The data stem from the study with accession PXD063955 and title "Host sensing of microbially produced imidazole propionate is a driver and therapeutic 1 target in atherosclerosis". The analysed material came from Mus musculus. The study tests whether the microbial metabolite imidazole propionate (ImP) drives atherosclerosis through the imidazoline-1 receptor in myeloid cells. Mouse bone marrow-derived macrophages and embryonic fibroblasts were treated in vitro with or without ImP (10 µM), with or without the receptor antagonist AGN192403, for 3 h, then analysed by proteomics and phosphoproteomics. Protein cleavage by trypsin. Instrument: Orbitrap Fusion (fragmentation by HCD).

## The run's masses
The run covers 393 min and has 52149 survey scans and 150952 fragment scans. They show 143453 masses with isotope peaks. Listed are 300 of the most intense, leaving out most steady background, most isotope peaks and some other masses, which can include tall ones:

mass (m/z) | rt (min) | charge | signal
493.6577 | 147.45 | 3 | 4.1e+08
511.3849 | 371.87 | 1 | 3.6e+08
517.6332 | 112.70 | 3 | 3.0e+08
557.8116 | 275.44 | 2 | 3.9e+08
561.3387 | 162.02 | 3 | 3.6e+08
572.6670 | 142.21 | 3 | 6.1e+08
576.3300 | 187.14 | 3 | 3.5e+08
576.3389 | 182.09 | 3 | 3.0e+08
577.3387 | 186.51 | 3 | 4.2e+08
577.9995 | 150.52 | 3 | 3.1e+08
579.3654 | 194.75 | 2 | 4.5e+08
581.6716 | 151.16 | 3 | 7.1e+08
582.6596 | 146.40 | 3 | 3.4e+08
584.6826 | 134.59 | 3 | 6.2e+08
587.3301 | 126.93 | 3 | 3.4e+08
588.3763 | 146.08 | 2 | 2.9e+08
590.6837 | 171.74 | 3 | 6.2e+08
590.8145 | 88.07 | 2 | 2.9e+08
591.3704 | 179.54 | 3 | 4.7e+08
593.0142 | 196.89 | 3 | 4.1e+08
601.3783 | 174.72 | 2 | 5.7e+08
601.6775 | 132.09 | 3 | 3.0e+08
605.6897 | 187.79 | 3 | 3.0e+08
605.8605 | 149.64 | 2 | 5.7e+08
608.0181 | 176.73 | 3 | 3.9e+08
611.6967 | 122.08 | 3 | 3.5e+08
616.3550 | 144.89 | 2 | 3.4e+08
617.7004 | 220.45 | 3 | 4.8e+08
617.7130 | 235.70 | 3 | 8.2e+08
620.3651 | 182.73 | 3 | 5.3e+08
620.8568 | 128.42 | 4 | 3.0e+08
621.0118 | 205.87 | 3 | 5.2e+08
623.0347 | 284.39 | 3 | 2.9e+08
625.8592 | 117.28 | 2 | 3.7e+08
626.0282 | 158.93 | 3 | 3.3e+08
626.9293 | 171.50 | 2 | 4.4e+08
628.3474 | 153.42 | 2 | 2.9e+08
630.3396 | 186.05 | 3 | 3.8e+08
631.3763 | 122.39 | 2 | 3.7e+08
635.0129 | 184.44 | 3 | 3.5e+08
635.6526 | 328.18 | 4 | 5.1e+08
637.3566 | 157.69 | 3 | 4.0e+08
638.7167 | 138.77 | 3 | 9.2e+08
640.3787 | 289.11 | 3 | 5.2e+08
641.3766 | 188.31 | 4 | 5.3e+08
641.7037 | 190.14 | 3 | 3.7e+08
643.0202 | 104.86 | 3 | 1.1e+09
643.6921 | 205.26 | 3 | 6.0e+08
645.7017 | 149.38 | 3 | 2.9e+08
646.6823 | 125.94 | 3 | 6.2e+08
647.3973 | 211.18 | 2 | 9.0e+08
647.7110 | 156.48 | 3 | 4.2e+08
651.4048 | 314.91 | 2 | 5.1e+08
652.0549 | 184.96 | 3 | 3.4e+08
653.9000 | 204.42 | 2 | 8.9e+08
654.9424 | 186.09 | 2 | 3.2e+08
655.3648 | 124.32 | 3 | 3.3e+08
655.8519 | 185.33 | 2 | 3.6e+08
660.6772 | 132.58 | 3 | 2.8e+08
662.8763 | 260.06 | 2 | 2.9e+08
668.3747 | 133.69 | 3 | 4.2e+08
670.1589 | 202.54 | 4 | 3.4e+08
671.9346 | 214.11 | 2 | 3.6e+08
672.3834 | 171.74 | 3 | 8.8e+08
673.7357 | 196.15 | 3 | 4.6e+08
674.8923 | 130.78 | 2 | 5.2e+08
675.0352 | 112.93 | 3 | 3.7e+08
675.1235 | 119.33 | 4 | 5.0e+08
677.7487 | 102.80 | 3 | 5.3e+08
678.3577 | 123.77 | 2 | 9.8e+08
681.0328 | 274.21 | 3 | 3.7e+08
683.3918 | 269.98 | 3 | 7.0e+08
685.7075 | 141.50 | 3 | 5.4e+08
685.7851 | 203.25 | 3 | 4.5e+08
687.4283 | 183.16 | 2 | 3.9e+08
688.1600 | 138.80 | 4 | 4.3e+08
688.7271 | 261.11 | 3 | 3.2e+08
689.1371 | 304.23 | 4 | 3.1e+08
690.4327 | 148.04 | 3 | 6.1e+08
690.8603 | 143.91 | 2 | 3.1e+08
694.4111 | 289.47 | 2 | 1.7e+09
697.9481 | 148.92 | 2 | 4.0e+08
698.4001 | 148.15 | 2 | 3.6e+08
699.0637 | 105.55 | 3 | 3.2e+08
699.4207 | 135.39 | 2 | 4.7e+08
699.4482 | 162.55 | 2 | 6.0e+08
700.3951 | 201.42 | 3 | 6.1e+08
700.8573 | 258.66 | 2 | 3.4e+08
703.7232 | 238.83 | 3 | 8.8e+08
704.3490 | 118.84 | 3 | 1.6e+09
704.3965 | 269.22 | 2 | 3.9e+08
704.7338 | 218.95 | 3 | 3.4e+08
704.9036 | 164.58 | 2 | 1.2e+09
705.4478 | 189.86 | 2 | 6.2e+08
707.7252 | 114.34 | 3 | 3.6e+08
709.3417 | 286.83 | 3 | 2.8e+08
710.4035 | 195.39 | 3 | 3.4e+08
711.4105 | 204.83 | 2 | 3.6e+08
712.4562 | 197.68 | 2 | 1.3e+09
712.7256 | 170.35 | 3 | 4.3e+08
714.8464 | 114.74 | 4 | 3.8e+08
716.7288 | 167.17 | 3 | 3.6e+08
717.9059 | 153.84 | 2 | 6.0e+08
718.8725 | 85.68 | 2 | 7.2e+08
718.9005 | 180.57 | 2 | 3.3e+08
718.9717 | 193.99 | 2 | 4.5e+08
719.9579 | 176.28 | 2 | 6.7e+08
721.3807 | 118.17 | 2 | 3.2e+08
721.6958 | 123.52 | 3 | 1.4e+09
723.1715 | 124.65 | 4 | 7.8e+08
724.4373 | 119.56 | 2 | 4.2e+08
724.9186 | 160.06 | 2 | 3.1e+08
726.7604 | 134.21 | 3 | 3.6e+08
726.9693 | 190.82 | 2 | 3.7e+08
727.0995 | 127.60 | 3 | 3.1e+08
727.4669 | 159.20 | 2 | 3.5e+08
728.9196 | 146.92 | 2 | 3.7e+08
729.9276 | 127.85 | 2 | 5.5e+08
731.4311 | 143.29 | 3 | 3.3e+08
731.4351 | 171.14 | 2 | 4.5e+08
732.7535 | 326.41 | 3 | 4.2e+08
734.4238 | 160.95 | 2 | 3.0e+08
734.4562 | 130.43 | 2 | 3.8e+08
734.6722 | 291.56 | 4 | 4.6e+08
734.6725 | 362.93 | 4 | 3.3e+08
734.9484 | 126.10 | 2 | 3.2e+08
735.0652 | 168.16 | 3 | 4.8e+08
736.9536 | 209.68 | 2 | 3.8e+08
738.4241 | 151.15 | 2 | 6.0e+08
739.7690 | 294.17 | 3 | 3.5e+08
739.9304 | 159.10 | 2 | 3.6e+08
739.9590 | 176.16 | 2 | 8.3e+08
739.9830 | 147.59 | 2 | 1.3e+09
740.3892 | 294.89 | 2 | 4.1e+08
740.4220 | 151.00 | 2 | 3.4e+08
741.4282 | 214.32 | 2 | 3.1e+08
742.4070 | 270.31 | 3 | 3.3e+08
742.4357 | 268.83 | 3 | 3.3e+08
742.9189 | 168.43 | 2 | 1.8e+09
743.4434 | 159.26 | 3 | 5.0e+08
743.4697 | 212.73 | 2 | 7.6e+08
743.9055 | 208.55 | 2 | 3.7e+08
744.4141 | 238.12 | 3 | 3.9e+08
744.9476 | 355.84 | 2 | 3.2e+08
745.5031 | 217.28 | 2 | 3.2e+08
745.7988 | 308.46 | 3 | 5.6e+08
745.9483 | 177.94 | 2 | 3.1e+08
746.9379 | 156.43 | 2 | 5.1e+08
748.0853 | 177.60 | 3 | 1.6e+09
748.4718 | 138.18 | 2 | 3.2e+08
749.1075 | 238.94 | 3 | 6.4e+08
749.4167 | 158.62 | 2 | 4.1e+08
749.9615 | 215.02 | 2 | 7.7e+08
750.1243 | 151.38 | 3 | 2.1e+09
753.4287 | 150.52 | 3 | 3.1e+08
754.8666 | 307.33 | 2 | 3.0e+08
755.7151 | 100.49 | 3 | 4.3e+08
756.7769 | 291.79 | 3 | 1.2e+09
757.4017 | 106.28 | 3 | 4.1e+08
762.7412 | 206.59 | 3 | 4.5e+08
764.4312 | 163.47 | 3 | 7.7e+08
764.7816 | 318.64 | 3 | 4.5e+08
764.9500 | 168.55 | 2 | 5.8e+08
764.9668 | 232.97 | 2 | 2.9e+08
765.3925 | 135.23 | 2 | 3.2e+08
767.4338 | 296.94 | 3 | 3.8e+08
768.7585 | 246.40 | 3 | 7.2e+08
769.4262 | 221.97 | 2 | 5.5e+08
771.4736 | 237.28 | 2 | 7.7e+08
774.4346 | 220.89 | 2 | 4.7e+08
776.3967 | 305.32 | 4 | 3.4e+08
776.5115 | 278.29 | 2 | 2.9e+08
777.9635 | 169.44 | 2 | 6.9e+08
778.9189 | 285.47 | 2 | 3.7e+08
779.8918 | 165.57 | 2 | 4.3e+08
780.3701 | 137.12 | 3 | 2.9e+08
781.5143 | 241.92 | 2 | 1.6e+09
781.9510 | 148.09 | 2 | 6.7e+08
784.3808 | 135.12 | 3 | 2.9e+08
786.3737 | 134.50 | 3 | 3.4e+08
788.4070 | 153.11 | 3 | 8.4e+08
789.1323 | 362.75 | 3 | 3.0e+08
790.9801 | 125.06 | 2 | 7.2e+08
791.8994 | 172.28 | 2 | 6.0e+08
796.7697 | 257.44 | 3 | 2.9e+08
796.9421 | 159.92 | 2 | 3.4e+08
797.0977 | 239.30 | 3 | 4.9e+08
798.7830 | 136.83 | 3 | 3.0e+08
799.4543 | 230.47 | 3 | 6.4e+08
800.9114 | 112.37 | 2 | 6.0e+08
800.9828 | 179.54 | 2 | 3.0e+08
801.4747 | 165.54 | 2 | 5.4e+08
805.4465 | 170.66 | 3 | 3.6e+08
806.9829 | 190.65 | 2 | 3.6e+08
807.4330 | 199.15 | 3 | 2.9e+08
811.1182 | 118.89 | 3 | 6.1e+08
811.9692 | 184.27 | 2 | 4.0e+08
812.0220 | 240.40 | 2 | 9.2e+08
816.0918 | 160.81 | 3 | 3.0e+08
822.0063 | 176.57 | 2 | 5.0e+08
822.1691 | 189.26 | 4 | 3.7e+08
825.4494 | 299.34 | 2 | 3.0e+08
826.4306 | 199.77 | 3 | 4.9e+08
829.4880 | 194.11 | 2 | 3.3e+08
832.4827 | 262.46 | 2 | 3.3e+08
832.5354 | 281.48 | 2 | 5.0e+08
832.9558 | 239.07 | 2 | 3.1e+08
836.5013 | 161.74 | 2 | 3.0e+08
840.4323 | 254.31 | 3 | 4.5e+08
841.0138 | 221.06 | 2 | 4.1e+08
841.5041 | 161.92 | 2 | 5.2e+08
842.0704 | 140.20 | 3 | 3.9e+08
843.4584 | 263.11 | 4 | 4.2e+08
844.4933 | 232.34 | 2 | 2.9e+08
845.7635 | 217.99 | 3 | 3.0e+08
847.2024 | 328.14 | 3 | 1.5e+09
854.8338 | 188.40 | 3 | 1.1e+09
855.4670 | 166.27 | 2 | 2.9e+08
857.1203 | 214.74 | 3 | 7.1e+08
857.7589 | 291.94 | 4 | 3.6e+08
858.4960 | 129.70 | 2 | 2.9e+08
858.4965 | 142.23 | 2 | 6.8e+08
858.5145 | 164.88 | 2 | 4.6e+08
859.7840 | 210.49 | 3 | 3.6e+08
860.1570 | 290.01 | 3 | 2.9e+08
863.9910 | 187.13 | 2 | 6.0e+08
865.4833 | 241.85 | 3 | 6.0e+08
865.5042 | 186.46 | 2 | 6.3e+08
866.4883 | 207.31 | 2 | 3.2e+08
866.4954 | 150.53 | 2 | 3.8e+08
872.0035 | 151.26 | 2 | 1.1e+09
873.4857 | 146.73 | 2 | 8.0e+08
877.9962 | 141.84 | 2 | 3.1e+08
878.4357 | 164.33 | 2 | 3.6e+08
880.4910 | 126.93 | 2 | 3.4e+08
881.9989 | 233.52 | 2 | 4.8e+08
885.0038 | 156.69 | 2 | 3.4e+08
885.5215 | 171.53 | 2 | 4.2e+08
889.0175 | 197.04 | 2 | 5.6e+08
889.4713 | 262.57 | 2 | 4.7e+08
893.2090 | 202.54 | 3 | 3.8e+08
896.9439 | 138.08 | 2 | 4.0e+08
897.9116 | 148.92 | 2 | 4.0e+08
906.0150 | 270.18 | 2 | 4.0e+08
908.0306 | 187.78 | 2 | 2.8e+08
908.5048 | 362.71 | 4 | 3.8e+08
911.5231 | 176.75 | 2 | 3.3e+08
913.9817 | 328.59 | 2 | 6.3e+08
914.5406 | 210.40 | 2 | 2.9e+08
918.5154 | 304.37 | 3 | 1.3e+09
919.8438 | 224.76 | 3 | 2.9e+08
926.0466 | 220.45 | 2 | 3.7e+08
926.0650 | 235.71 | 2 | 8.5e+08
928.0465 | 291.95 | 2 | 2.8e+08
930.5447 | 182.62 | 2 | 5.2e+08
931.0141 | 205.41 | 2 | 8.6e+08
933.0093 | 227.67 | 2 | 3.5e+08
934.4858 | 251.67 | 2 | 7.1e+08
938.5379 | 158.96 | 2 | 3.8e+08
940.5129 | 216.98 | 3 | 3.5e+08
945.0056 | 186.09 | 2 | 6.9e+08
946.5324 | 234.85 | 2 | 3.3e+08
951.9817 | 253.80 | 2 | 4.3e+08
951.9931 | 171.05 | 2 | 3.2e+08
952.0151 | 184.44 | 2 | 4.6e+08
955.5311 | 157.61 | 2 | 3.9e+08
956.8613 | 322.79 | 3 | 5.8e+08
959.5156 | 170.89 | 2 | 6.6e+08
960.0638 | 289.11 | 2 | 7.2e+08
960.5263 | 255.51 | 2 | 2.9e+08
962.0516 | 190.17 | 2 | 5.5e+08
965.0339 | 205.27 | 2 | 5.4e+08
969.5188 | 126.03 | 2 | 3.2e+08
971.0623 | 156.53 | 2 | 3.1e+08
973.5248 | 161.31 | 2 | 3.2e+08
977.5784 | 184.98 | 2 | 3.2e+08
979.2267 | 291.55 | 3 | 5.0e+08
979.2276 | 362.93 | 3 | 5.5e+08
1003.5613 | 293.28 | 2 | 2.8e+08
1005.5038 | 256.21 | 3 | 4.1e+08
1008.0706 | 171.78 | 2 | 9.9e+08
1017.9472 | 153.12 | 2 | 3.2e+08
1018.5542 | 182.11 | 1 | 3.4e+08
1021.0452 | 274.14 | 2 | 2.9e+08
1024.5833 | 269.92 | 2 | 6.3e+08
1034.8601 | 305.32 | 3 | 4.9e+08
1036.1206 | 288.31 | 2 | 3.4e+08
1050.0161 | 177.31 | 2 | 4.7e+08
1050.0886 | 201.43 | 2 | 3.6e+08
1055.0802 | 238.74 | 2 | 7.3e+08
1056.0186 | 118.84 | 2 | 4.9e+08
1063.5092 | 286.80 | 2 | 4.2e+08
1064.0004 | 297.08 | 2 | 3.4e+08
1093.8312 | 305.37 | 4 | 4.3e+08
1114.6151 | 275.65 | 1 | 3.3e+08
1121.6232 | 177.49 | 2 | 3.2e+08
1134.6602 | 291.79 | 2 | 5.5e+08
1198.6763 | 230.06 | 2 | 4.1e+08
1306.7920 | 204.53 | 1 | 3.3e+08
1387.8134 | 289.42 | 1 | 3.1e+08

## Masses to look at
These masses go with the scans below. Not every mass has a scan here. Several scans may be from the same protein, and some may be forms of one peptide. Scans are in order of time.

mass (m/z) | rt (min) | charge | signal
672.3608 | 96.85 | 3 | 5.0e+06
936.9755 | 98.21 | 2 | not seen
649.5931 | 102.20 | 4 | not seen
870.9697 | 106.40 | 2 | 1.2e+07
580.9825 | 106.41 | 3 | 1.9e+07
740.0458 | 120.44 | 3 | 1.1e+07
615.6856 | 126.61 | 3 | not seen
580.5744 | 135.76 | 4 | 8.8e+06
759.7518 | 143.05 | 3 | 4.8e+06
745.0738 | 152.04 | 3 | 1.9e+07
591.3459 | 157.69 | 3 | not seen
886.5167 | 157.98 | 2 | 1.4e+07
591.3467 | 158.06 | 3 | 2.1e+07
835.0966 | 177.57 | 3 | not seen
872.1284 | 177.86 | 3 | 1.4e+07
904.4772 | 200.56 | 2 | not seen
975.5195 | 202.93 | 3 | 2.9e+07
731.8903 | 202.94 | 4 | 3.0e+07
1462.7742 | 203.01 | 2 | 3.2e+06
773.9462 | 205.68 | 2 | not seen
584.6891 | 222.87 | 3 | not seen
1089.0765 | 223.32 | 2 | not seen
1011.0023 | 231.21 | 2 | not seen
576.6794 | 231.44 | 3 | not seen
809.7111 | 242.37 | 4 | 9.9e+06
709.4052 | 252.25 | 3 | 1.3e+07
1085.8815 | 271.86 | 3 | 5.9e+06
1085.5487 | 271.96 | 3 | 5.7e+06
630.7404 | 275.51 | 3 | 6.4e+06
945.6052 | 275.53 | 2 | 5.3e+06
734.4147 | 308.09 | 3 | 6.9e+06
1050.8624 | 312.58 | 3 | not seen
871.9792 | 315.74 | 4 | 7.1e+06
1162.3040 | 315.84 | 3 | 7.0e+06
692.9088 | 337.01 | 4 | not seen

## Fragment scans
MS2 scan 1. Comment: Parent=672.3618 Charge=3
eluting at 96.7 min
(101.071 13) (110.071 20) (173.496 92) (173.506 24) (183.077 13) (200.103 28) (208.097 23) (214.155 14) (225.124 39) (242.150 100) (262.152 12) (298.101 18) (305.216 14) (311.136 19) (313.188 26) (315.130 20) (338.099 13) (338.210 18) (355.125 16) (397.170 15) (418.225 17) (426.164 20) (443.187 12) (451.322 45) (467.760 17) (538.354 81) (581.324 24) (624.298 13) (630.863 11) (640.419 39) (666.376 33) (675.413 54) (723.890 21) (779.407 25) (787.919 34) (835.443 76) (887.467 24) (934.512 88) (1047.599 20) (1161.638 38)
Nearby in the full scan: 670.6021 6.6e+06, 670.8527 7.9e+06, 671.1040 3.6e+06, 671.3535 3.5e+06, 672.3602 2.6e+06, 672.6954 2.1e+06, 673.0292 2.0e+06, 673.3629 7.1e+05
Plausible peptides:
1. LQAQQDAVNIVC(+57.02)HSK(+304.21) (0.99)
From: 26S proteasome non-ATPase regulatory subunit 4 (Psmd4, O35226)
Labelled peaks:
immonium Q: 101.071
immonium H: 110.071
internal-QA: 200.103
a2: 214.155
b2-NH3: 225.124
b2: 242.150
cleaved tag: 305.216
b3: 313.188
internal-QDA: 315.130
y3++: 338.210
y4++: 418.225
internal-AQQD: 443.187
y1: 451.322
y5++: 467.760
y2: 538.354
y7++: 581.324
y8++: 630.863
y9++: 666.376
y3: 675.413
y10++: 723.890
y11-NH3++: 779.407
y11++: 787.919
y4: 835.443
y13++: 887.467
y5: 934.512
y6: 1047.599
y7: 1161.638

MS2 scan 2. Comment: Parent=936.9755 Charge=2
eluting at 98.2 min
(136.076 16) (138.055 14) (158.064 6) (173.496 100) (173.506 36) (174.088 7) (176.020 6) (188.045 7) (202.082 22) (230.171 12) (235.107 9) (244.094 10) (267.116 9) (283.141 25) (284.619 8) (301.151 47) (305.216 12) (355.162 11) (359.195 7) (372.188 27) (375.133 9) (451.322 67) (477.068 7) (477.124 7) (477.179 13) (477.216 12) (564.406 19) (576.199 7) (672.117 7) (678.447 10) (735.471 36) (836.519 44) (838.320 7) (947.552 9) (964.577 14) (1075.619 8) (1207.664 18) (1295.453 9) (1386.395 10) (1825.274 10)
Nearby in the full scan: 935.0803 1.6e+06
Plausible peptides: unassigned

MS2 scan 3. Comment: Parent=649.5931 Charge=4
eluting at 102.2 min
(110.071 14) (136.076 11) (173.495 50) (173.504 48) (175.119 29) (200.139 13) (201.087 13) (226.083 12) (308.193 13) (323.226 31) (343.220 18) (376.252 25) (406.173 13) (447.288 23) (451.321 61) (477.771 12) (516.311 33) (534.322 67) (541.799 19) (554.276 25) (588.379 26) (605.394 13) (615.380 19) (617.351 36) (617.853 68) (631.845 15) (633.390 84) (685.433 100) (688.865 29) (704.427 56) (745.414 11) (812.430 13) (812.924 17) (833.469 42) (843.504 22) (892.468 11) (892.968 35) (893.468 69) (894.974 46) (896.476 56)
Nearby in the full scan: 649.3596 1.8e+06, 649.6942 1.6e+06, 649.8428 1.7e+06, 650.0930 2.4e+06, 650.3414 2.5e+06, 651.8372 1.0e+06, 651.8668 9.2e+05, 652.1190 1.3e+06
Plausible peptides: unassigned
Several fragments fit a peptide of similar m/z: (+304.21)-AASVAENC(+57.02)INYQQGTPHK(+304.21) (4+, m/z 649.84): b2 447.288, y1 451.321, b3 534.322, y2 588.379, b4 633.390, y3 685.433, b5 704.427, b6 833.469, y5 843.504

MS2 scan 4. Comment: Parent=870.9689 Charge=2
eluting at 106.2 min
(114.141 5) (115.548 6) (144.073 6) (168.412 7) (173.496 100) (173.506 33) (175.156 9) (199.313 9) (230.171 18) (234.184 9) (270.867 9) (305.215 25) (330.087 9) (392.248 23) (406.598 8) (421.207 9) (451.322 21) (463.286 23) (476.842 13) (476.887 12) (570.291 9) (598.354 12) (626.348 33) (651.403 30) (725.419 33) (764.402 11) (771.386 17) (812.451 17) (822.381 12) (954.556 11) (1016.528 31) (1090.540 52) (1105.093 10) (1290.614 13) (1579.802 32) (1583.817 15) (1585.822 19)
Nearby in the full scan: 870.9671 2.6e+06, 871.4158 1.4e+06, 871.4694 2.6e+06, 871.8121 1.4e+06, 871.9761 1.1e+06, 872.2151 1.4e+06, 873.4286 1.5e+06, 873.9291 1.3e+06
Plausible peptides:
1. (+304.21)-SAYVSYDAEK(+304.21) (0.99)
From: Transmembrane protein 106B (Tmem106b, Q80X71)
Labelled peaks:
cleaved tag: 305.215
b1: 392.248
internal-AYVS: 421.207
y1: 451.322
b2: 463.286
a3: 598.354
b3: 626.348
y3: 651.403
b4: 725.419
b5: 812.451
y6: 1016.528
b7: 1090.540
b9: 1290.614

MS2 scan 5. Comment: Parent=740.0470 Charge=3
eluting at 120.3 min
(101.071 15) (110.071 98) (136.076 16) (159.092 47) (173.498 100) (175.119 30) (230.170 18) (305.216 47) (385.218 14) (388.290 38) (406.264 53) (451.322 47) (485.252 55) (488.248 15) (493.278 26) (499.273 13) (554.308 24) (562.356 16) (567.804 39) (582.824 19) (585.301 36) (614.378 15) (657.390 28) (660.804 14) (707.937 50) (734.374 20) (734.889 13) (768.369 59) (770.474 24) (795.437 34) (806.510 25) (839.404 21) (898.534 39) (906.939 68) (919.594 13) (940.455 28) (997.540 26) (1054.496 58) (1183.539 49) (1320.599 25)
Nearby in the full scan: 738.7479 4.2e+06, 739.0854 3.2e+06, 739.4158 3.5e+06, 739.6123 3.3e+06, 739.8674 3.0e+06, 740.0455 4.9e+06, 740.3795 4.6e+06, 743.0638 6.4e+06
Plausible peptides:
1. (+304.21)-TPPGLQHENTAPADYFR (0.99)
From: Nucleoporin p58/p45 (Nup58, Q8R332)
Labelled peaks:
immonium Q: 101.071
immonium H: 110.071
immonium Y: 136.076
y1: 175.119
cleaved tag: 305.216
b1: 406.264
y3: 485.252
internal-PPGLQ: 493.278
b8++: 582.824
b4: 657.390
y11++: 660.804
precursor-NH3+++: 734.374
y6: 768.369
b5: 770.474
y7: 839.404
b6: 898.534
y16++: 906.939
y8: 940.455
y9: 1054.496
y10: 1183.539
y11: 1320.599

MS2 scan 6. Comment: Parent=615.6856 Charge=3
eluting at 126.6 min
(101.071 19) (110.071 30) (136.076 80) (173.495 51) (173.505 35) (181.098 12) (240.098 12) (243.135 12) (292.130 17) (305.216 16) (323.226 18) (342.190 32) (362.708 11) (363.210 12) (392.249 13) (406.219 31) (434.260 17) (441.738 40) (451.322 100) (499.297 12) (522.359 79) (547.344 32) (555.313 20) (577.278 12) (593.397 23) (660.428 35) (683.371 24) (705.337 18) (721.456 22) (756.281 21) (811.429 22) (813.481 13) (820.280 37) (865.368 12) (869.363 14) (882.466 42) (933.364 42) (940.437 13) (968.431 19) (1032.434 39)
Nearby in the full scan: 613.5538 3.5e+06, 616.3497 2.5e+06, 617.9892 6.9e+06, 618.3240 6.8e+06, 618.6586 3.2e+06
Plausible peptides:
1. (+304.21)-SYQQALEGAAAK(+304.21) (0.99)
From: IQ motif containing GTPase activating protein 3 (Iqgap3, F8VQ29)
Labelled peaks:
immonium Q: 101.071
immonium Y: 136.076
cleaved tag: 305.216
b1: 392.249
y1: 451.322
y2: 522.359
b2: 555.313
y3: 593.397
b3: 683.371
y5: 721.456
b4: 811.429
b5: 882.466

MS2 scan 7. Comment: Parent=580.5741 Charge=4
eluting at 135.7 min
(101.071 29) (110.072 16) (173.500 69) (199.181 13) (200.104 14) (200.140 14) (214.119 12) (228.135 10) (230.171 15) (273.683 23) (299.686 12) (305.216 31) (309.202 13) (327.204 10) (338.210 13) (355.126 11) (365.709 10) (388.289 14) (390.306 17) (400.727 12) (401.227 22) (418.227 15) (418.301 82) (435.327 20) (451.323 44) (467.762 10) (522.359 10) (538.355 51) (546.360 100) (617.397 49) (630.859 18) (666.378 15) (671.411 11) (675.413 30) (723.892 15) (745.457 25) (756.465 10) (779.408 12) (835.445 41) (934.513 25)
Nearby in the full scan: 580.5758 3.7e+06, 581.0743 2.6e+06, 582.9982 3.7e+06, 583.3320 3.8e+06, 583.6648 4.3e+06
Relative to scan 1, the neutral mass is about 304.20 Da heavier. Recurring here: that scan's y3++, y4, y4++, y5, y5++, y8++, y9++ and y10++. Shifted by that mass: that scan's b2 to 546.360, b3 to 617.397.
Plausible peptides:
1. (+304.21)-LQAQQDAVNIVC(+57.02)HSK(+304.21) (0.99)
From: 26S proteasome non-ATPase regulatory subunit 4 (Psmd4, O35226)
Labelled peaks:
immonium Q: 101.071
immonium H: 110.072
internal-QA: 200.104
internal-NI-CO: 200.140
internal-VN: 214.119
internal-NI: 228.135
cleaved tag: 305.216
internal-VNI: 327.204
y3++: 338.210
a1: 390.306
y4++: 418.227
b1: 418.301
y1: 451.323
y5++: 467.762
y2: 538.355
b2: 546.360
b3: 617.397
y8++: 630.859
y9++: 666.378
y3: 675.413
y10++: 723.892
b4: 745.457
y11-NH3++: 779.408
y4: 835.445
y5: 934.513

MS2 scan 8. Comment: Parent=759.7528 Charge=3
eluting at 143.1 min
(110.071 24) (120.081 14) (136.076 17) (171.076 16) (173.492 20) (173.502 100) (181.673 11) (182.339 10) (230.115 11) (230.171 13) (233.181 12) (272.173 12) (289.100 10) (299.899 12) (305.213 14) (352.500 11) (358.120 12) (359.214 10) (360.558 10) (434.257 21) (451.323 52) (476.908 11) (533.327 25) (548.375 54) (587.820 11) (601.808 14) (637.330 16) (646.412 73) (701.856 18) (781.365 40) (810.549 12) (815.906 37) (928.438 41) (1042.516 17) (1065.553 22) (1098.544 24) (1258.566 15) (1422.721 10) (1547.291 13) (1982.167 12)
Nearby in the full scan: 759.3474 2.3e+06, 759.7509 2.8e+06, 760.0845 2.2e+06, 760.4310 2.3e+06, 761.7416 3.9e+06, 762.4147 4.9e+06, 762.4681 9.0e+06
Plausible peptides:
1. (+304.21)-YAPISGGDHAEIDVPK(+304.21) (0.90)
From: Tenascin (Tnc, Q80YX1)
Labelled peaks:
immonium H: 110.071
immonium Y: 136.076
cleaved tag: 305.213
y1: 451.323
y2: 548.375
b9++: 601.808
b10++: 637.330
b11++: 701.856
b13++: 815.906
b8: 1065.553

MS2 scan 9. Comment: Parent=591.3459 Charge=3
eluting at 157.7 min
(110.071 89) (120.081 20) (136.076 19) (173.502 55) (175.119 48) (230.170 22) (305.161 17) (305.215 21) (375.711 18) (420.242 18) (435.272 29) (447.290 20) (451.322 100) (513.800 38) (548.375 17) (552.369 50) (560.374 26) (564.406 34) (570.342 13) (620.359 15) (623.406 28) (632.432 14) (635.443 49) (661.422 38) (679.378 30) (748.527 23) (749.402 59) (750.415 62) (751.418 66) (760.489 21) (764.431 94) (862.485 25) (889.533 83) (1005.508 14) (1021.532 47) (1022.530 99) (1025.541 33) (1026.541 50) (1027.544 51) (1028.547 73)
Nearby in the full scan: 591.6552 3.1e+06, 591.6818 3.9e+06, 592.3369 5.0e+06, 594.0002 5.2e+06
Plausible peptides:
1. (+304.21)-SVMGALASQATK(+304.21) (0.90)
From: 26S proteasome non-ATPase regulatory subunit 4 (Psmd4, O35226)
Labelled peaks:
cleaved tag: 305.215
y1: 451.322
y2: 552.369
y3: 623.406
b4: 679.378
b5: 750.415
Likely also present: (+304.21)-AAITVEHLAIK(+304.21) (3+, m/z 592.04): b2 447.290, b3 560.374, y2 564.406, y3 635.443, b4 661.422, y4 748.527, b5 760.489, b6 889.533

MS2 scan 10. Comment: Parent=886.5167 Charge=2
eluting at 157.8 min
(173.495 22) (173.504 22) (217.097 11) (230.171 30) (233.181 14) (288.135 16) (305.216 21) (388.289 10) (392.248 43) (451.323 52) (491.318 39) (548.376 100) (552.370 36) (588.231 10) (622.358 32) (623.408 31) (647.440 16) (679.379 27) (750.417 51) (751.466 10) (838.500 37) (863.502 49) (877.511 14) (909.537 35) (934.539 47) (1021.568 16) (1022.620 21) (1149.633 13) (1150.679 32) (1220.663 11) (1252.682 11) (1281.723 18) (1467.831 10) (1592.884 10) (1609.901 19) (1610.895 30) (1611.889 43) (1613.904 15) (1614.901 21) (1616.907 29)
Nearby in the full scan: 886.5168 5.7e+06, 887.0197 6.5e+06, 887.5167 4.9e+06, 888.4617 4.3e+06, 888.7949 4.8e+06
The same neutral mass as scan 9, at another charge and at about the same time. The peaks in common include scan 9's b4, b5, y1, y2 and y3.
Plausible peptides:
1. (+304.21)-SVMGALASQATK(+304.21) (0.99)
From: 26S proteasome non-ATPase regulatory subunit 4 (Psmd4, O35226)
Labelled peaks:
cleaved tag: 305.216
b1: 392.248
y1: 451.323
b2: 491.318
y2: 552.370
b3: 622.358
y3: 623.408
b4: 679.379
b5: 750.417
y4: 751.466
y5: 838.500
b6: 863.502
precursor-H2O++: 877.511
y6: 909.537
b7: 934.539
b8: 1021.568
y7: 1022.620
b9: 1149.633
y9: 1150.679
b10: 1220.663
y10: 1281.723

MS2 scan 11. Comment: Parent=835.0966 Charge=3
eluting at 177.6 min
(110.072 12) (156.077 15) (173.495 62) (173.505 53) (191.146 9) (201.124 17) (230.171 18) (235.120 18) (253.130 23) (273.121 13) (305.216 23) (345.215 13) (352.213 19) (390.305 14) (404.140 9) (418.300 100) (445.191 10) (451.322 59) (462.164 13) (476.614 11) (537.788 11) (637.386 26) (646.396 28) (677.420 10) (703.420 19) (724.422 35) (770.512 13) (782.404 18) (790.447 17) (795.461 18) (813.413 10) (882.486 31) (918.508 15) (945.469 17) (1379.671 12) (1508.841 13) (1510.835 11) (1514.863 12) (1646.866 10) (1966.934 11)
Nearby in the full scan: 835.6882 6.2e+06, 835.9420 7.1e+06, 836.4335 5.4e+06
Plausible peptides:
1. (+304.21)-LPMGSQC(+57.02)SVDLESASGEK(+304.21) (0.99)
From: Tenascin (Tnc, Q80YX1)
Labelled peaks:
internal-GSQ: 273.121
cleaved tag: 305.216
a1: 390.305
b1: 418.300
y1: 451.322
internal-C(+57.02)SVD: 462.164
y3: 637.386
b3: 646.396
b4: 703.420
y4: 724.422
b5: 790.447
y5: 795.461
y6: 882.486
b6: 918.508
b10: 1379.671

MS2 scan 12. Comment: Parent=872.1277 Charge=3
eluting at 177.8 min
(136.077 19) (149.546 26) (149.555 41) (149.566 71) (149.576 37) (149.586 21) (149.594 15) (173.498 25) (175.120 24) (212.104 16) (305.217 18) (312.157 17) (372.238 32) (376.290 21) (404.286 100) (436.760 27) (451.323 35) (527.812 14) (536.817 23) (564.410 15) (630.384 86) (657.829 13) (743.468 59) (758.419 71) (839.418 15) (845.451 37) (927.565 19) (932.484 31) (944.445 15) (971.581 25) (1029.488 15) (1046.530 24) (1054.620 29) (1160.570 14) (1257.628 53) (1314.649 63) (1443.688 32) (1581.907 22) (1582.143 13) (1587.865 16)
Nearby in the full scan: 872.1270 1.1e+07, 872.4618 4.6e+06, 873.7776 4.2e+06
Plausible peptides:
1. (+304.21)-VPEIEVTVEGPNNSSPQTSAVR (0.99)
From: General transcription factor II-I (Gtf2i, Q9ESZ8)
Labelled peaks:
y1: 175.120
internal-PN: 212.104
cleaved tag: 305.217
a1: 376.290
b1: 404.286
b3: 630.384
y13++: 657.829
b4: 743.468
y7: 758.419
y8: 845.451
y9: 932.484
b6: 971.581
y10: 1046.530
b7-H2O: 1054.620
y11: 1160.570
y12: 1257.628
y13: 1314.649
y14: 1443.688

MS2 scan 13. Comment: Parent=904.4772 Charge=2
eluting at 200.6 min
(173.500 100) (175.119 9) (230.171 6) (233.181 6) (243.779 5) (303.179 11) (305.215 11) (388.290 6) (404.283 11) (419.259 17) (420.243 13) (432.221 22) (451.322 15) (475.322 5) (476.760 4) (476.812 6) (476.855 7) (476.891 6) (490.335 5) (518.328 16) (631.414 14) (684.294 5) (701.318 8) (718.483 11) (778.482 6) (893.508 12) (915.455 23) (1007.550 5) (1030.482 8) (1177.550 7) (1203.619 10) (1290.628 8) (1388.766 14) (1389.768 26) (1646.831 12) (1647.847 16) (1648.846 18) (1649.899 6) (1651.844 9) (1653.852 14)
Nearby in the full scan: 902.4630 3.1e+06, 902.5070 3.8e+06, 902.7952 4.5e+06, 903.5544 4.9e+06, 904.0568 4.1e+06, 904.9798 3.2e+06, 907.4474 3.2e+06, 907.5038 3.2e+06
Plausible peptides:
1. (+304.21)-NVIFDITPGDEAGR (0.99)
From: IQ motif containing GTPase activating protein 3 (Iqgap3, F8VQ29)
Labelled peaks:
y1: 175.119
y3: 303.179
cleaved tag: 305.215
b1: 419.259
y4: 432.221
a2: 490.335
b2: 518.328
b3: 631.414
y7-NH3: 684.294
y7: 701.318
b4: 778.482
b5: 893.508
y9: 915.455
y10: 1030.482
y11: 1177.550
y12: 1290.628

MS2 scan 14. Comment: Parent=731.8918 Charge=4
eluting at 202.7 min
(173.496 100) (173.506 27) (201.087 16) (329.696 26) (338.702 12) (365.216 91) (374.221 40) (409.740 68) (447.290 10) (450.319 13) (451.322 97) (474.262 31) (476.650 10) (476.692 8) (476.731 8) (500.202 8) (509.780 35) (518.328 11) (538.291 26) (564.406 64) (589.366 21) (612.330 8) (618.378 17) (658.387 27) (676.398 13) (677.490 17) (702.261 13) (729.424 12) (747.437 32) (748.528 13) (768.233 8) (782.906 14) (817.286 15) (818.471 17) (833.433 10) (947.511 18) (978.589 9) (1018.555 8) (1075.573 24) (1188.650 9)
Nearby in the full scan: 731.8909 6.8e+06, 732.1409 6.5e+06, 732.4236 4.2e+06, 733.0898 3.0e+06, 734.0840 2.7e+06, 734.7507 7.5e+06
Plausible peptides:
1. (+304.21)-AAAASAAEAGIATPGTEDSDDALLK(+304.21) (0.99)
From: 26S proteasome non-ATPase regulatory subunit 4 (Psmd4, O35226)
Labelled peaks:
internal-AE: 201.087
b2: 447.290
y1: 451.322
internal-PGTED: 500.202
b3: 518.328
y2: 564.406
b4: 589.366
b5-H2O: 658.387
b5: 676.398
y3: 677.490
b6-H2O: 729.424
b6: 747.437
y4: 748.528
y12++: 782.906
b7: 818.471
y13++: 833.433
b8: 947.511
y6: 978.589
b9: 1018.555
b10: 1075.573
b11: 1188.650

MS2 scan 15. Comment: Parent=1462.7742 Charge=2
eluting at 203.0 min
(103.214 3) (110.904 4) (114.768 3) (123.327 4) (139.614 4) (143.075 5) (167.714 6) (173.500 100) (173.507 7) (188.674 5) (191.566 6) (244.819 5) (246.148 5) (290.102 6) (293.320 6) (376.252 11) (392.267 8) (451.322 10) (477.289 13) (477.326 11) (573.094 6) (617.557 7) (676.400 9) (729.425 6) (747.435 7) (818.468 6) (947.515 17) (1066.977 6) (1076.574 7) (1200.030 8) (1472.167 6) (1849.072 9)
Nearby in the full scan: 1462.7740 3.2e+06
Same neutral mass as scan 14, at another charge and at about the same time. Shared peaks include scan 14's b5, b6, b7, b8 and y1.
Plausible peptides:
1. (+304.21)-AAAASAAEAGIATPGTEDSDDALLK(+304.21) (0.90)
From: 26S proteasome non-ATPase regulatory subunit 4 (Psmd4, O35226)
Labelled peaks:
b1: 376.252
y1: 451.322
b5: 676.400
b6-H2O: 729.425
b6: 747.435
b7: 818.468
b8: 947.515

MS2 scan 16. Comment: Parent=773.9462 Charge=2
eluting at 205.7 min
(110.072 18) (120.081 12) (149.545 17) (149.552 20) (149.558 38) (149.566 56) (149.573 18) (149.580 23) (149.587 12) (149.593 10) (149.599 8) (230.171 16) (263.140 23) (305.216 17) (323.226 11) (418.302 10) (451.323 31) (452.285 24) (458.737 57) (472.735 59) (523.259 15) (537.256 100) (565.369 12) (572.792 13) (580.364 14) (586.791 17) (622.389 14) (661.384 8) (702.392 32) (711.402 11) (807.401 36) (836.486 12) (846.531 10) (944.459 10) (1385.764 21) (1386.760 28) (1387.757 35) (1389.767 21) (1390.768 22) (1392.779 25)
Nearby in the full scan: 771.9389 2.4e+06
Plausible peptides:
1. (+304.21)-FLGVDMEK(+304.21) (0.90)
From: IQ motif containing GTPase activating protein 3 (Iqgap3, F8VQ29)
Labelled peaks:
immonium F: 120.081
cleaved tag: 305.216
y1: 451.323
b1: 452.285
b2: 565.369
y2: 580.364
b3: 622.389
y3: 711.402
b5: 836.486

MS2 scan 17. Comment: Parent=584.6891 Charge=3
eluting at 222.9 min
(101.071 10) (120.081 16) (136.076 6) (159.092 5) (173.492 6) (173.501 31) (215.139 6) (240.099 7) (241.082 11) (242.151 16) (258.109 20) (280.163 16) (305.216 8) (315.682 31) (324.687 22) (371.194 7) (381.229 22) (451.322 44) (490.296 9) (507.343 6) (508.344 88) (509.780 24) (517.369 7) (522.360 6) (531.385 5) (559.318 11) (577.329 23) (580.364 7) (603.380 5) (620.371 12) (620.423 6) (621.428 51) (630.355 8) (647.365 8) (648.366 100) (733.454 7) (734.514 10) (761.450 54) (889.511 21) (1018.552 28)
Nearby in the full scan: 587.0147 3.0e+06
Plausible peptides:
1. (+304.21)-GQSALQEILGK(+304.21) (0.99)
From: IQ motif containing GTPase activating protein 3 (Iqgap3, F8VQ29)
Labelled peaks:
immonium Q: 101.071
internal-QE-H2O: 240.099
internal-LQ: 242.151
internal-QE: 258.109
cleaved tag: 305.216
internal-LQE: 371.194
y1: 451.322
b2: 490.296
y2: 508.344
b3-H2O: 559.318
b3: 577.329
a4: 620.371
y3: 621.428
b4-H2O: 630.355
b4: 648.366
a5: 733.454
y4: 734.514
b5: 761.450
b6: 889.511
b7: 1018.552

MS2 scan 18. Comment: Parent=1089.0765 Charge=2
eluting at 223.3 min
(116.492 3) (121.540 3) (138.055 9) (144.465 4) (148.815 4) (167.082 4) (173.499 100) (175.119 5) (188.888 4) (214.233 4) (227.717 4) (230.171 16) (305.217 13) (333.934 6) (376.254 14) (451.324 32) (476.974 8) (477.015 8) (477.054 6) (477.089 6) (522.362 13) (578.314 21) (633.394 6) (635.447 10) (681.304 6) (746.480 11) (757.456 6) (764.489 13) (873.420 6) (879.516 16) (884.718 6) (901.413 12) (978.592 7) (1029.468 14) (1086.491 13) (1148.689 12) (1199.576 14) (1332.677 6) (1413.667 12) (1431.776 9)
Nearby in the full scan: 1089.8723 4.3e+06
Plausible peptides:
1. (+304.21)-ASDC(+57.02)YQGLVDELAK(+304.21) (0.99)
From: IQ motif containing GTPase activating protein 3 (Iqgap3, F8VQ29)
Labelled peaks:
cleaved tag: 305.217
b1: 376.254
y1: 451.324
y2: 522.362
b3: 578.314
y3: 635.447
y4-H2O: 746.480
y4: 764.489
a5: 873.420
y5: 879.516
b5: 901.413
y6: 978.592
b6: 1029.468
b7: 1086.491
y8: 1148.689
b8: 1199.576
b10: 1413.667

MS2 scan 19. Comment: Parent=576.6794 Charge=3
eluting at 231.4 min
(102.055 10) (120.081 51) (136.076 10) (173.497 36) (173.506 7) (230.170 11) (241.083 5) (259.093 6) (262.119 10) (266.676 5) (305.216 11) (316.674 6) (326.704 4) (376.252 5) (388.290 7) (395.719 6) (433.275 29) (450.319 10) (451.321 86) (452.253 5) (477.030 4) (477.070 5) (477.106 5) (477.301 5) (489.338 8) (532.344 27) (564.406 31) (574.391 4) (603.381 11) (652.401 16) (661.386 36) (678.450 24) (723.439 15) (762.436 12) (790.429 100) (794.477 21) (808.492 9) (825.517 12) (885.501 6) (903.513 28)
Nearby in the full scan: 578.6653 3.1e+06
Plausible peptides:
1. (+304.21)-QVEEIFNLK(+304.21) (0.99)
From: General transcription factor II-I (Gtf2i, Q9ESZ8)
Labelled peaks:
immonium E: 102.055
immonium F: 120.081
internal-EE-H2O: 241.083
internal-EE: 259.093
internal-FN: 262.119
cleaved tag: 305.216
b1: 433.275
y1: 451.321
b2: 532.344
y2: 564.406
b3: 661.386
y3: 678.450
a4: 762.436
b4: 790.429
y4-NH3: 808.492
y4: 825.517
b5-H2O: 885.501
b5: 903.513

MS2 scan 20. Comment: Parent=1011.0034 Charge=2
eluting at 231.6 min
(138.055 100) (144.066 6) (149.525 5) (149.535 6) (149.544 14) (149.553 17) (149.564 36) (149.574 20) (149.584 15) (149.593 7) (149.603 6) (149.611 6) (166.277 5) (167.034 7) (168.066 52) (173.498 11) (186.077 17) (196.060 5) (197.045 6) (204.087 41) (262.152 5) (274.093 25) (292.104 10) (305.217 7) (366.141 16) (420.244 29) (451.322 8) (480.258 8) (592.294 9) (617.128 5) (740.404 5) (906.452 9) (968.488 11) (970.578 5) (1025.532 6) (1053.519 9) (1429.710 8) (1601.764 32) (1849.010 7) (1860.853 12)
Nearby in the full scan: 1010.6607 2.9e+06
Plausible peptides:
1. (+304.21)-N(+0.98)GDVSQFPYVEFTGR (0.70)
From: Transmembrane protein 106B (Tmem106b, Q80X71), if the peptide is right
Labelled peaks:
cleaved tag: 305.217
b1: 420.244
y4: 480.258
b3: 592.294
b6: 906.452
y8: 968.488
a7: 1025.532
b7: 1053.519
y12: 1429.710
y14: 1601.764

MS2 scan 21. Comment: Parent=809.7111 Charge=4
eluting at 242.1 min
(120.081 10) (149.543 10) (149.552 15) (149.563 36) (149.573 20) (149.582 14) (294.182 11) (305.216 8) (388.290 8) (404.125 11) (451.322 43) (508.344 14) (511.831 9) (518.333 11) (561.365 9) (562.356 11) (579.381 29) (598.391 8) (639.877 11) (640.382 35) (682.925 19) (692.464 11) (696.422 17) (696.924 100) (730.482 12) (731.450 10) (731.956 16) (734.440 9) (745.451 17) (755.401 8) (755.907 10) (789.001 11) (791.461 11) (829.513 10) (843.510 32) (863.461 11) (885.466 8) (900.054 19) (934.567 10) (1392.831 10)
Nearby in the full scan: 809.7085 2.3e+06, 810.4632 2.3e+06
Plausible peptides:
1. (+304.21)-ALK(+304.21)DENLPPVIC(+57.02)QDVENLQK(+304.21) (0.90)
From: Nucleoporin p58/p45 (Nup58, Q8R332)
Labelled peaks:
internal-PPV: 294.182
cleaved tag: 305.216
internal-C(+57.02)QD: 404.125
y1: 451.322
y2-NH3: 562.356
y2: 579.381
b6++: 640.382
y3: 692.464
b7++: 696.924
b8++: 745.451
b10++: 843.510
b11++: 900.054
b7: 1392.831

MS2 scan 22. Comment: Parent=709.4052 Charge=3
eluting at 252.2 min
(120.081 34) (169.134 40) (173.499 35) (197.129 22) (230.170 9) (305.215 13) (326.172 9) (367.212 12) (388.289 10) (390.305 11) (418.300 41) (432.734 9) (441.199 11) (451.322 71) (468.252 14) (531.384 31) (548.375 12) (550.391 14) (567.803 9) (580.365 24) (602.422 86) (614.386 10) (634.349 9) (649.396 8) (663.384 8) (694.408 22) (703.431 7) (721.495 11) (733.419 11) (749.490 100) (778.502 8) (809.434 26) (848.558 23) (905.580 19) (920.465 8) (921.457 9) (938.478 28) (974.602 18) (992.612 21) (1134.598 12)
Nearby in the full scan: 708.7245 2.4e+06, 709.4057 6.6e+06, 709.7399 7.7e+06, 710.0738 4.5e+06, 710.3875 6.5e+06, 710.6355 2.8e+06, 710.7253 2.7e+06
Plausible peptides:
1. (+304.21)-IIAFVGSPVEDNEK(+304.21) (0.99)
From: 26S proteasome non-ATPase regulatory subunit 4 (Psmd4, O35226)
Labelled peaks:
immonium F: 120.081
internal-PV-CO: 169.134
internal-PV: 197.129
cleaved tag: 305.215
internal-PVE: 326.172
a1: 390.305
b1: 418.300
internal-PVED: 441.199
y1: 451.322
b2: 531.384
y7++: 567.803
y2: 580.365
b3: 602.422
y3: 694.408
a4: 721.495
b4: 749.490
y4: 809.434
b5: 848.558
b6: 905.580
y5-H2O: 920.465
y5-NH3: 921.457
y5: 938.478
b7-H2O: 974.602
b7: 992.612
y7: 1134.598

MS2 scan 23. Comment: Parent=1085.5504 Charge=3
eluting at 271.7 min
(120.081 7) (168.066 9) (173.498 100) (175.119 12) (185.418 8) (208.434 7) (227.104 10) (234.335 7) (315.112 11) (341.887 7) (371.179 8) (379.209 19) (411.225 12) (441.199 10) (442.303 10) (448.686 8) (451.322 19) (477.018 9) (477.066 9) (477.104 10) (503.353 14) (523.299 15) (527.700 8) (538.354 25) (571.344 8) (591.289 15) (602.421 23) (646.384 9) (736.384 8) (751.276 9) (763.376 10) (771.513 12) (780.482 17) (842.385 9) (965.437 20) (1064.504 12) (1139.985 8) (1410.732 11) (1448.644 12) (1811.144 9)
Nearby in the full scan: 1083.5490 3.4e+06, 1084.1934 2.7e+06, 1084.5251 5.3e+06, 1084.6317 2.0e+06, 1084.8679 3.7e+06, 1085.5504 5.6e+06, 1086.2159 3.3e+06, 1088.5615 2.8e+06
Plausible peptides:
1. (+304.21)-TISTTATTEAEPEVDNLLVSDATPDGFR (0.90)
From: a variant or close relative of Tenascin (Tnc, Q80YX1)
Labelled peaks:
immonium F: 120.081
y1: 175.119
y3: 379.209
y5: 591.289
y7: 763.376
y9: 965.437
y10: 1064.504
b11: 1410.732

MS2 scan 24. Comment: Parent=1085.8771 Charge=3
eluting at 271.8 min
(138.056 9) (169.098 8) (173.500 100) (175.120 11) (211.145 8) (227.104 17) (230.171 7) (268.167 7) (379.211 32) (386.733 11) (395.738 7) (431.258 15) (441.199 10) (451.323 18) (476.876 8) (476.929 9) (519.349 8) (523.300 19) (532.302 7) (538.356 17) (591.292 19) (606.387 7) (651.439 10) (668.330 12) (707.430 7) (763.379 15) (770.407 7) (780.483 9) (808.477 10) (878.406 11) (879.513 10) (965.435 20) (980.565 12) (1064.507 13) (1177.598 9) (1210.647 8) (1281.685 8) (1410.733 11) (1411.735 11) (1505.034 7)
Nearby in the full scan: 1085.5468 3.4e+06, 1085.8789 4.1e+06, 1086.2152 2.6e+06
Plausible peptides:
1. (+304.21)-TISTTATTEAEPEVDNLLVSDATPDGFR via the M+1 peak (0.50)
2. (+304.21)-TISTTATTEAEPEVDN(+0.98)LLVSDATPDGFR (0.45)
From: a variant or close relative of Tenascin (Tnc, Q80YX1)
Labelled peaks under the best match:
y1: 175.120
y3: 379.211
internal-PEVD: 441.199
b2: 519.349
y5: 591.292
b3: 606.387
internal-PEVDNL: 668.330
b4: 707.430
y7: 763.379
a5: 780.483
b5: 808.477
y8: 878.406
b6: 879.513
y9: 965.435
b7: 980.565
y10: 1064.507
y11: 1177.598
b9: 1210.647
b10: 1281.685
b11: 1410.733
b11 13C: 1411.735

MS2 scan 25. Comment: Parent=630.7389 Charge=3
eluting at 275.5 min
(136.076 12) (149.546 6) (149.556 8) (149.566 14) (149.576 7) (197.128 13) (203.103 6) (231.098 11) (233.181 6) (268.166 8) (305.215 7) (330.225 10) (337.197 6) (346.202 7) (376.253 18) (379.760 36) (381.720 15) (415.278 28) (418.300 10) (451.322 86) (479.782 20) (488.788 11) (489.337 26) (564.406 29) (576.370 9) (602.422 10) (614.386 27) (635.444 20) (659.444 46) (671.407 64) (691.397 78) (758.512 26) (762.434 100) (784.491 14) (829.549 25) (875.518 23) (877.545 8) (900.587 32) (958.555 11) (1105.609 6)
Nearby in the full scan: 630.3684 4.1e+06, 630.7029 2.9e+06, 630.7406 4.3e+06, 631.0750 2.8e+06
Plausible peptides:
1. (+304.21)-IALGVAAINQAIK(+304.21) (0.99)
From: IQ motif containing GTPase activating protein 3 (Iqgap3, F8VQ29)
Labelled peaks:
cleaved tag: 305.215
b1: 418.300
y1: 451.322
b2: 489.337
y2: 564.406
b3: 602.422
y3: 635.444
b4: 659.444
b5: 758.512
b6: 829.549
y5: 877.545
b7: 900.587
Likely also present: (+304.21)-ALSDALTELGYK(+304.21) (3+, m/z 630.37): b3 576.370, y2 614.386, y3 671.407, b4 691.397, b5 762.434, y4 784.491, b6 875.518, b8 1105.609

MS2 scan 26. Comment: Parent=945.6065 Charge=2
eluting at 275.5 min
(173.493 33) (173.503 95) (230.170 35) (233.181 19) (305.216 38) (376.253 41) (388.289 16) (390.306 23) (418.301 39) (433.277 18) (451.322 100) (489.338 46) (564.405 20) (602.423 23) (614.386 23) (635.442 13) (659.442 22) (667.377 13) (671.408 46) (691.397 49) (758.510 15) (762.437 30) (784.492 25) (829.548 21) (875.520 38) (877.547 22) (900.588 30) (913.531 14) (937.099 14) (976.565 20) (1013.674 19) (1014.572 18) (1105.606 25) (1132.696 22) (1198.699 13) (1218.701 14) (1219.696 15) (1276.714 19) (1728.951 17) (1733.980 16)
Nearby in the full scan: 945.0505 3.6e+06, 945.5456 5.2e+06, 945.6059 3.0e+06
The same neutral mass as scan 25, in a different charge state and at about the same time. The peaks in common include scan 25's b4, b5, b6, b7, y1, y2, y3 and y5.
Plausible peptides:
1. (+304.21)-IALGVAAINQAIK(+304.21) (0.99)
From: IQ motif containing GTPase activating protein 3 (Iqgap3, F8VQ29)
Labelled peaks:
cleaved tag: 305.216
a1: 390.306
b1: 418.301
y1: 451.322
b2: 489.338
y2: 564.405
b3: 602.423
y3: 635.442
b4: 659.442
b5: 758.510
b6: 829.548
y5: 877.547
b7: 900.588
precursor-NH3++: 937.099
b8: 1013.674
y8: 1132.696
Likely also present: (+304.21)-ALSDALTELGYK(+304.21) (2+, m/z 945.05): y2 614.386, y3 671.408, b4 691.397, b5 762.437, y4 784.492, b6 875.520, y5 913.531, b7 976.565, b8 1105.606, y8 1198.699, b9 1218.701

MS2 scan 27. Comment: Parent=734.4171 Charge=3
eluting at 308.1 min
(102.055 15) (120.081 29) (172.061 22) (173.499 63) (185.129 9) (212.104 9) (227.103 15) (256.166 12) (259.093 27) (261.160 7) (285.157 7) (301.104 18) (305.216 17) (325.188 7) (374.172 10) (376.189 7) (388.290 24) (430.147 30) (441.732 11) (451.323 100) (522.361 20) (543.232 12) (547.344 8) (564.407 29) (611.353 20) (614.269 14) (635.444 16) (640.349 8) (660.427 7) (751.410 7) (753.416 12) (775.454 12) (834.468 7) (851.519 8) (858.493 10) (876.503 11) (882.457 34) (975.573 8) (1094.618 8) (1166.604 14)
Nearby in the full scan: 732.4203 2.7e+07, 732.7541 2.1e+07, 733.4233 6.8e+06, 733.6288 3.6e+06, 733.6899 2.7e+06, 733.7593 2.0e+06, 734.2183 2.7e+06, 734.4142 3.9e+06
Plausible peptides:
1. (+304.21)-FTAEELGNIASELAK(+304.21) (0.99)
From: IQ motif containing GTPase activating protein 3 (Iqgap3, F8VQ29)
Labelled peaks:
immonium E: 102.055
immonium F: 120.081
internal-LGN: 285.157
cleaved tag: 305.216
y1: 451.323
y2: 522.361
y3: 635.444
b4: 753.416
y5: 851.519
b5: 882.457
b8: 1166.604

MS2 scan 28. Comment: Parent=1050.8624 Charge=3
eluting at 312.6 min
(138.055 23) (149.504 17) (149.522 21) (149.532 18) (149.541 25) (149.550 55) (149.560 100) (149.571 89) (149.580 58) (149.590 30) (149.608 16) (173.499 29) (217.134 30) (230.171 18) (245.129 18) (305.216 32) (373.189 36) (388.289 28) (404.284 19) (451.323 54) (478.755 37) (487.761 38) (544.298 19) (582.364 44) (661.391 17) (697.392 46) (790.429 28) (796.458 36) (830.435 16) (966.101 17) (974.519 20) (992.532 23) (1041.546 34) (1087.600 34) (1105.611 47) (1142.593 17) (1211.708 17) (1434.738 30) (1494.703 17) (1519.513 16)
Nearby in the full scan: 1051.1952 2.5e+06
Plausible peptides:
1. (+304.21)-VQEETTLVDDPFQMATGGMVDMK(+304.21) (0.99)
From: Splicing factor C9orf78 homolog (Q3TQI7)
Labelled peaks:
cleaved tag: 305.216
internal-PFQ: 373.189
b1: 404.284
y1: 451.323
y2: 582.364
b3: 661.391
y3: 697.392
b4: 790.429
y4: 796.458
b6-H2O: 974.519
b6: 992.532
y7: 1041.546
b7-H2O: 1087.600
b7: 1105.611
y8: 1142.593
b10: 1434.738

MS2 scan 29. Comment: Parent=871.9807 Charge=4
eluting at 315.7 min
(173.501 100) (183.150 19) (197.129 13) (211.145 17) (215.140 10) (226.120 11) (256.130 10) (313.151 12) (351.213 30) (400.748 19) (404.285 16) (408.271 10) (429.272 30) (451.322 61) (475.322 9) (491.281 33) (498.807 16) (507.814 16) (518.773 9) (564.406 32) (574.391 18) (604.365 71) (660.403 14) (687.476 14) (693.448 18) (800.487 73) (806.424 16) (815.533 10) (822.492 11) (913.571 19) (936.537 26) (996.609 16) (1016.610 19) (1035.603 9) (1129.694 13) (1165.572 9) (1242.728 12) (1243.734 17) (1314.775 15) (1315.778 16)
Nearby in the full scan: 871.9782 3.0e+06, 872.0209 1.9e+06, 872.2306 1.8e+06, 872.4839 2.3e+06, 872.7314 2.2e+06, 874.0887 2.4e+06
Plausible peptides:
1. (+304.21)-ADLPVITIDPASPQSPESVDLVNEELK(+304.21) (0.90)
From: Sodium/hydrogen exchanger 1 (Slc9a1, Q61165)
Labelled peaks:
internal-LP-CO: 183.150
internal-PV: 197.129
internal-LP: 211.145
internal-IT: 215.140
internal-PQ: 226.120
internal-PAS: 256.130
internal-SPQ: 313.151
y1: 451.322
b2: 491.281
y2: 564.406
b3: 604.365
y3: 693.448
b5: 800.487
y4: 822.492
b6: 913.571
y5: 936.537
b7-H2O: 996.609
y6: 1035.603
b9: 1242.728
b9 13C: 1243.734

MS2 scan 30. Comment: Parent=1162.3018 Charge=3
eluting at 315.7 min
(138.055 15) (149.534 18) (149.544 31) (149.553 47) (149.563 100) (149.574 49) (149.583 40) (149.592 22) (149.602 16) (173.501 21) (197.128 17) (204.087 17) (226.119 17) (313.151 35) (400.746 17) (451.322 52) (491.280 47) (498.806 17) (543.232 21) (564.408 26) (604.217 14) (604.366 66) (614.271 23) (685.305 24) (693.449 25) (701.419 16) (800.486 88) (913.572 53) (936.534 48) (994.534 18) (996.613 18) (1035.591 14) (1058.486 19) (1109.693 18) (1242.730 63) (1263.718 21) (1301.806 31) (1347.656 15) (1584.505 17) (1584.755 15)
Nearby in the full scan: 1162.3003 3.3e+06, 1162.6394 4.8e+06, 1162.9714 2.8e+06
The same neutral mass as scan 29, in a different charge state and at about the same time. The peaks in common include that scan's b3, b5, b6, b9, y1, y2, y3 and y5.
Plausible peptides:
1. (+304.21)-ADLPVITIDPASPQSPESVDLVNEELK(+304.21) (0.99)
From: Sodium/hydrogen exchanger 1 (Slc9a1, Q61165)
Labelled peaks:
internal-PV: 197.128
internal-PQ: 226.119
internal-SPQ: 313.151
y1: 451.322
b2: 491.280
y2: 564.408
b3: 604.366
y3: 693.449
b4: 701.419
b5: 800.486
b6: 913.572
y5: 936.534
y15++: 994.534
b7-H2O: 996.613
b8-H2O: 1109.693
b9: 1242.730
y8: 1263.718

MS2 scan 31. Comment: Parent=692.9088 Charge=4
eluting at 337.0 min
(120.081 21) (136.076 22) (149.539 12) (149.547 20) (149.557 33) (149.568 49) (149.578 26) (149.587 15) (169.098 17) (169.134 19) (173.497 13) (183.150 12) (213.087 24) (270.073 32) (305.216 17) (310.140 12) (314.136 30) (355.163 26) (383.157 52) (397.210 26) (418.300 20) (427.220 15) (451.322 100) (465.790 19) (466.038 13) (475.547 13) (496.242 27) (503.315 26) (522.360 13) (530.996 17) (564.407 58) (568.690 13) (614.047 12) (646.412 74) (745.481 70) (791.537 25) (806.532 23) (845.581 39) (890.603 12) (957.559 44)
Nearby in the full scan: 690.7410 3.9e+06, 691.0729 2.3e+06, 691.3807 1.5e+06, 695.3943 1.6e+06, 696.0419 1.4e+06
Plausible peptides:
1. (+304.21)-LIDVPDPVPALDVGQQLEIK(+304.21) via the M+1 peak (0.90)
From: Homeobox protein cut-like 1 (Cux1, P53564)
Labelled peaks:
cleaved tag: 305.216
internal-PDP: 310.140
internal-PALD: 397.210
b1: 418.300
y1: 451.322
y2: 564.407
b3: 646.412
b4: 745.481
y4: 806.532
b6: 957.559

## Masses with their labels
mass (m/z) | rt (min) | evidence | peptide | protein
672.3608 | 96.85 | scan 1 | LQAQQDAVNIVC(+57.02)HSK(+304.21) | Psmd4
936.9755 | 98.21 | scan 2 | unlabelled | -
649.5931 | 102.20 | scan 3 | unlabelled | -
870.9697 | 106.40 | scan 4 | (+304.21)-SAYVSYDAEK(+304.21) | Tmem106b
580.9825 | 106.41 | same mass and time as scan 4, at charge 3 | (+304.21)-SAYVSYDAEK(+304.21) | Tmem106b
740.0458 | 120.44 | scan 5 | (+304.21)-TPPGLQHENTAPADYFR | Nup58
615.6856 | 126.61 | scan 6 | (+304.21)-SYQQALEGAAAK(+304.21) | Iqgap3
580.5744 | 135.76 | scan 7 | (+304.21)-LQAQQDAVNIVC(+57.02)HSK(+304.21) | Psmd4
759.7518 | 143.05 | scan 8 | (+304.21)-YAPISGGDHAEIDVPK(+304.21) | Tnc
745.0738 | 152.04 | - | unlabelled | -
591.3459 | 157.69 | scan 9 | (+304.21)-SVMGALASQATK(+304.21) | Psmd4
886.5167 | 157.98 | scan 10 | (+304.21)-SVMGALASQATK(+304.21) | Psmd4
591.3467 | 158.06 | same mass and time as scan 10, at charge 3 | (+304.21)-SVMGALASQATK(+304.21) | Psmd4
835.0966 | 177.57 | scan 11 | (+304.21)-LPMGSQC(+57.02)SVDLESASGEK(+304.21) | Tnc
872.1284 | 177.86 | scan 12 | (+304.21)-VPEIEVTVEGPNNSSPQTSAVR | Gtf2i
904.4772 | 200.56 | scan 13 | (+304.21)-NVIFDITPGDEAGR | Iqgap3
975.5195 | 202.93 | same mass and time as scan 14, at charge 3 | (+304.21)-AAAASAAEAGIATPGTEDSDDALLK(+304.21) | Psmd4
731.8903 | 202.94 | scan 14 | (+304.21)-AAAASAAEAGIATPGTEDSDDALLK(+304.21) | Psmd4
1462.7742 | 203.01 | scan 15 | (+304.21)-AAAASAAEAGIATPGTEDSDDALLK(+304.21) | Psmd4
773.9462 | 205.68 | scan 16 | (+304.21)-FLGVDMEK(+304.21) | Iqgap3
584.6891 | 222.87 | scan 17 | (+304.21)-GQSALQEILGK(+304.21) | Iqgap3
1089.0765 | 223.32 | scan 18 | (+304.21)-ASDC(+57.02)YQGLVDELAK(+304.21) | Iqgap3
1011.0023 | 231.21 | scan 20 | (+304.21)-N(+0.98)GDVSQFPYVEFTGR (uncertain) | Tmem106b, if the peptide is right
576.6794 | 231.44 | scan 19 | (+304.21)-QVEEIFNLK(+304.21) | Gtf2i
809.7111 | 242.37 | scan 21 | (+304.21)-ALK(+304.21)DENLPPVIC(+57.02)QDVENLQK(+304.21) | Nup58
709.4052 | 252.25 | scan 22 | (+304.21)-IIAFVGSPVEDNEK(+304.21) | Psmd4
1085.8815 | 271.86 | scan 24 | (+304.21)-TISTTATTEAEPEVDNLLVSDATPDGFR via the M+1 peak (uncertain) | a variant or close relative of Tnc
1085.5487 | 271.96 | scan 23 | (+304.21)-TISTTATTEAEPEVDNLLVSDATPDGFR | a variant or close relative of Tnc
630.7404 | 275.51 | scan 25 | (+304.21)-IALGVAAINQAIK(+304.21) | Iqgap3
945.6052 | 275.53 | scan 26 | (+304.21)-IALGVAAINQAIK(+304.21) | Iqgap3
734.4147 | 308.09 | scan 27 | (+304.21)-FTAEELGNIASELAK(+304.21) | Iqgap3
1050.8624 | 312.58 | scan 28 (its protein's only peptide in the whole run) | (+304.21)-VQEETTLVDDPFQMATGGMVDMK(+304.21) | Splicing factor C9orf78 homolog (Q3TQI7) (rests on one peptide)
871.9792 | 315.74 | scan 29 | (+304.21)-ADLPVITIDPASPQSPESVDLVNEELK(+304.21) | Slc9a1
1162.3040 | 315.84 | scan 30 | (+304.21)-ADLPVITIDPASPQSPESVDLVNEELK(+304.21) | Slc9a1
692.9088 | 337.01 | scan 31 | (+304.21)-LIDVPDPVPALDVGQQLEIK(+304.21) via the M+1 peak | Cux1

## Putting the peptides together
- Scans 1, 7, 9, 10, 14, 15 and 22: 4 peptides of 26S proteasome non-ATPase regulatory subunit 4 (Psmd4, O35226). These scans cover residues 26-40, 109-122, 238-262 and 353-364 of its 376 residues.
- Scans 5 and 21: 2 peptides of Nucleoporin p58/p45 (Nup58, Q8R332). These scans cover residues 229-248 and 319-335 of its 587 residues.
- Scans 6, 13, 16, 17, 18, 25, 26 and 27: 7 peptides of IQ motif containing GTPase activating protein 3 (Iqgap3, F8VQ29). These scans cover residues 167-181, 610-622, 650-661, 1049-1059, 1456-1469, 1562-1575 and 1582-1589 of its 1632 residues.
- Scans 8, 11, 23 and 24: 3 peptides of Tenascin (Tnc, Q80YX1) or of its close relatives.
- Scans 12 and 19: 2 peptides of General transcription factor II-I (Gtf2i, Q9ESZ8). These scans cover residues 574-582 and 681-702 of its 998 residues.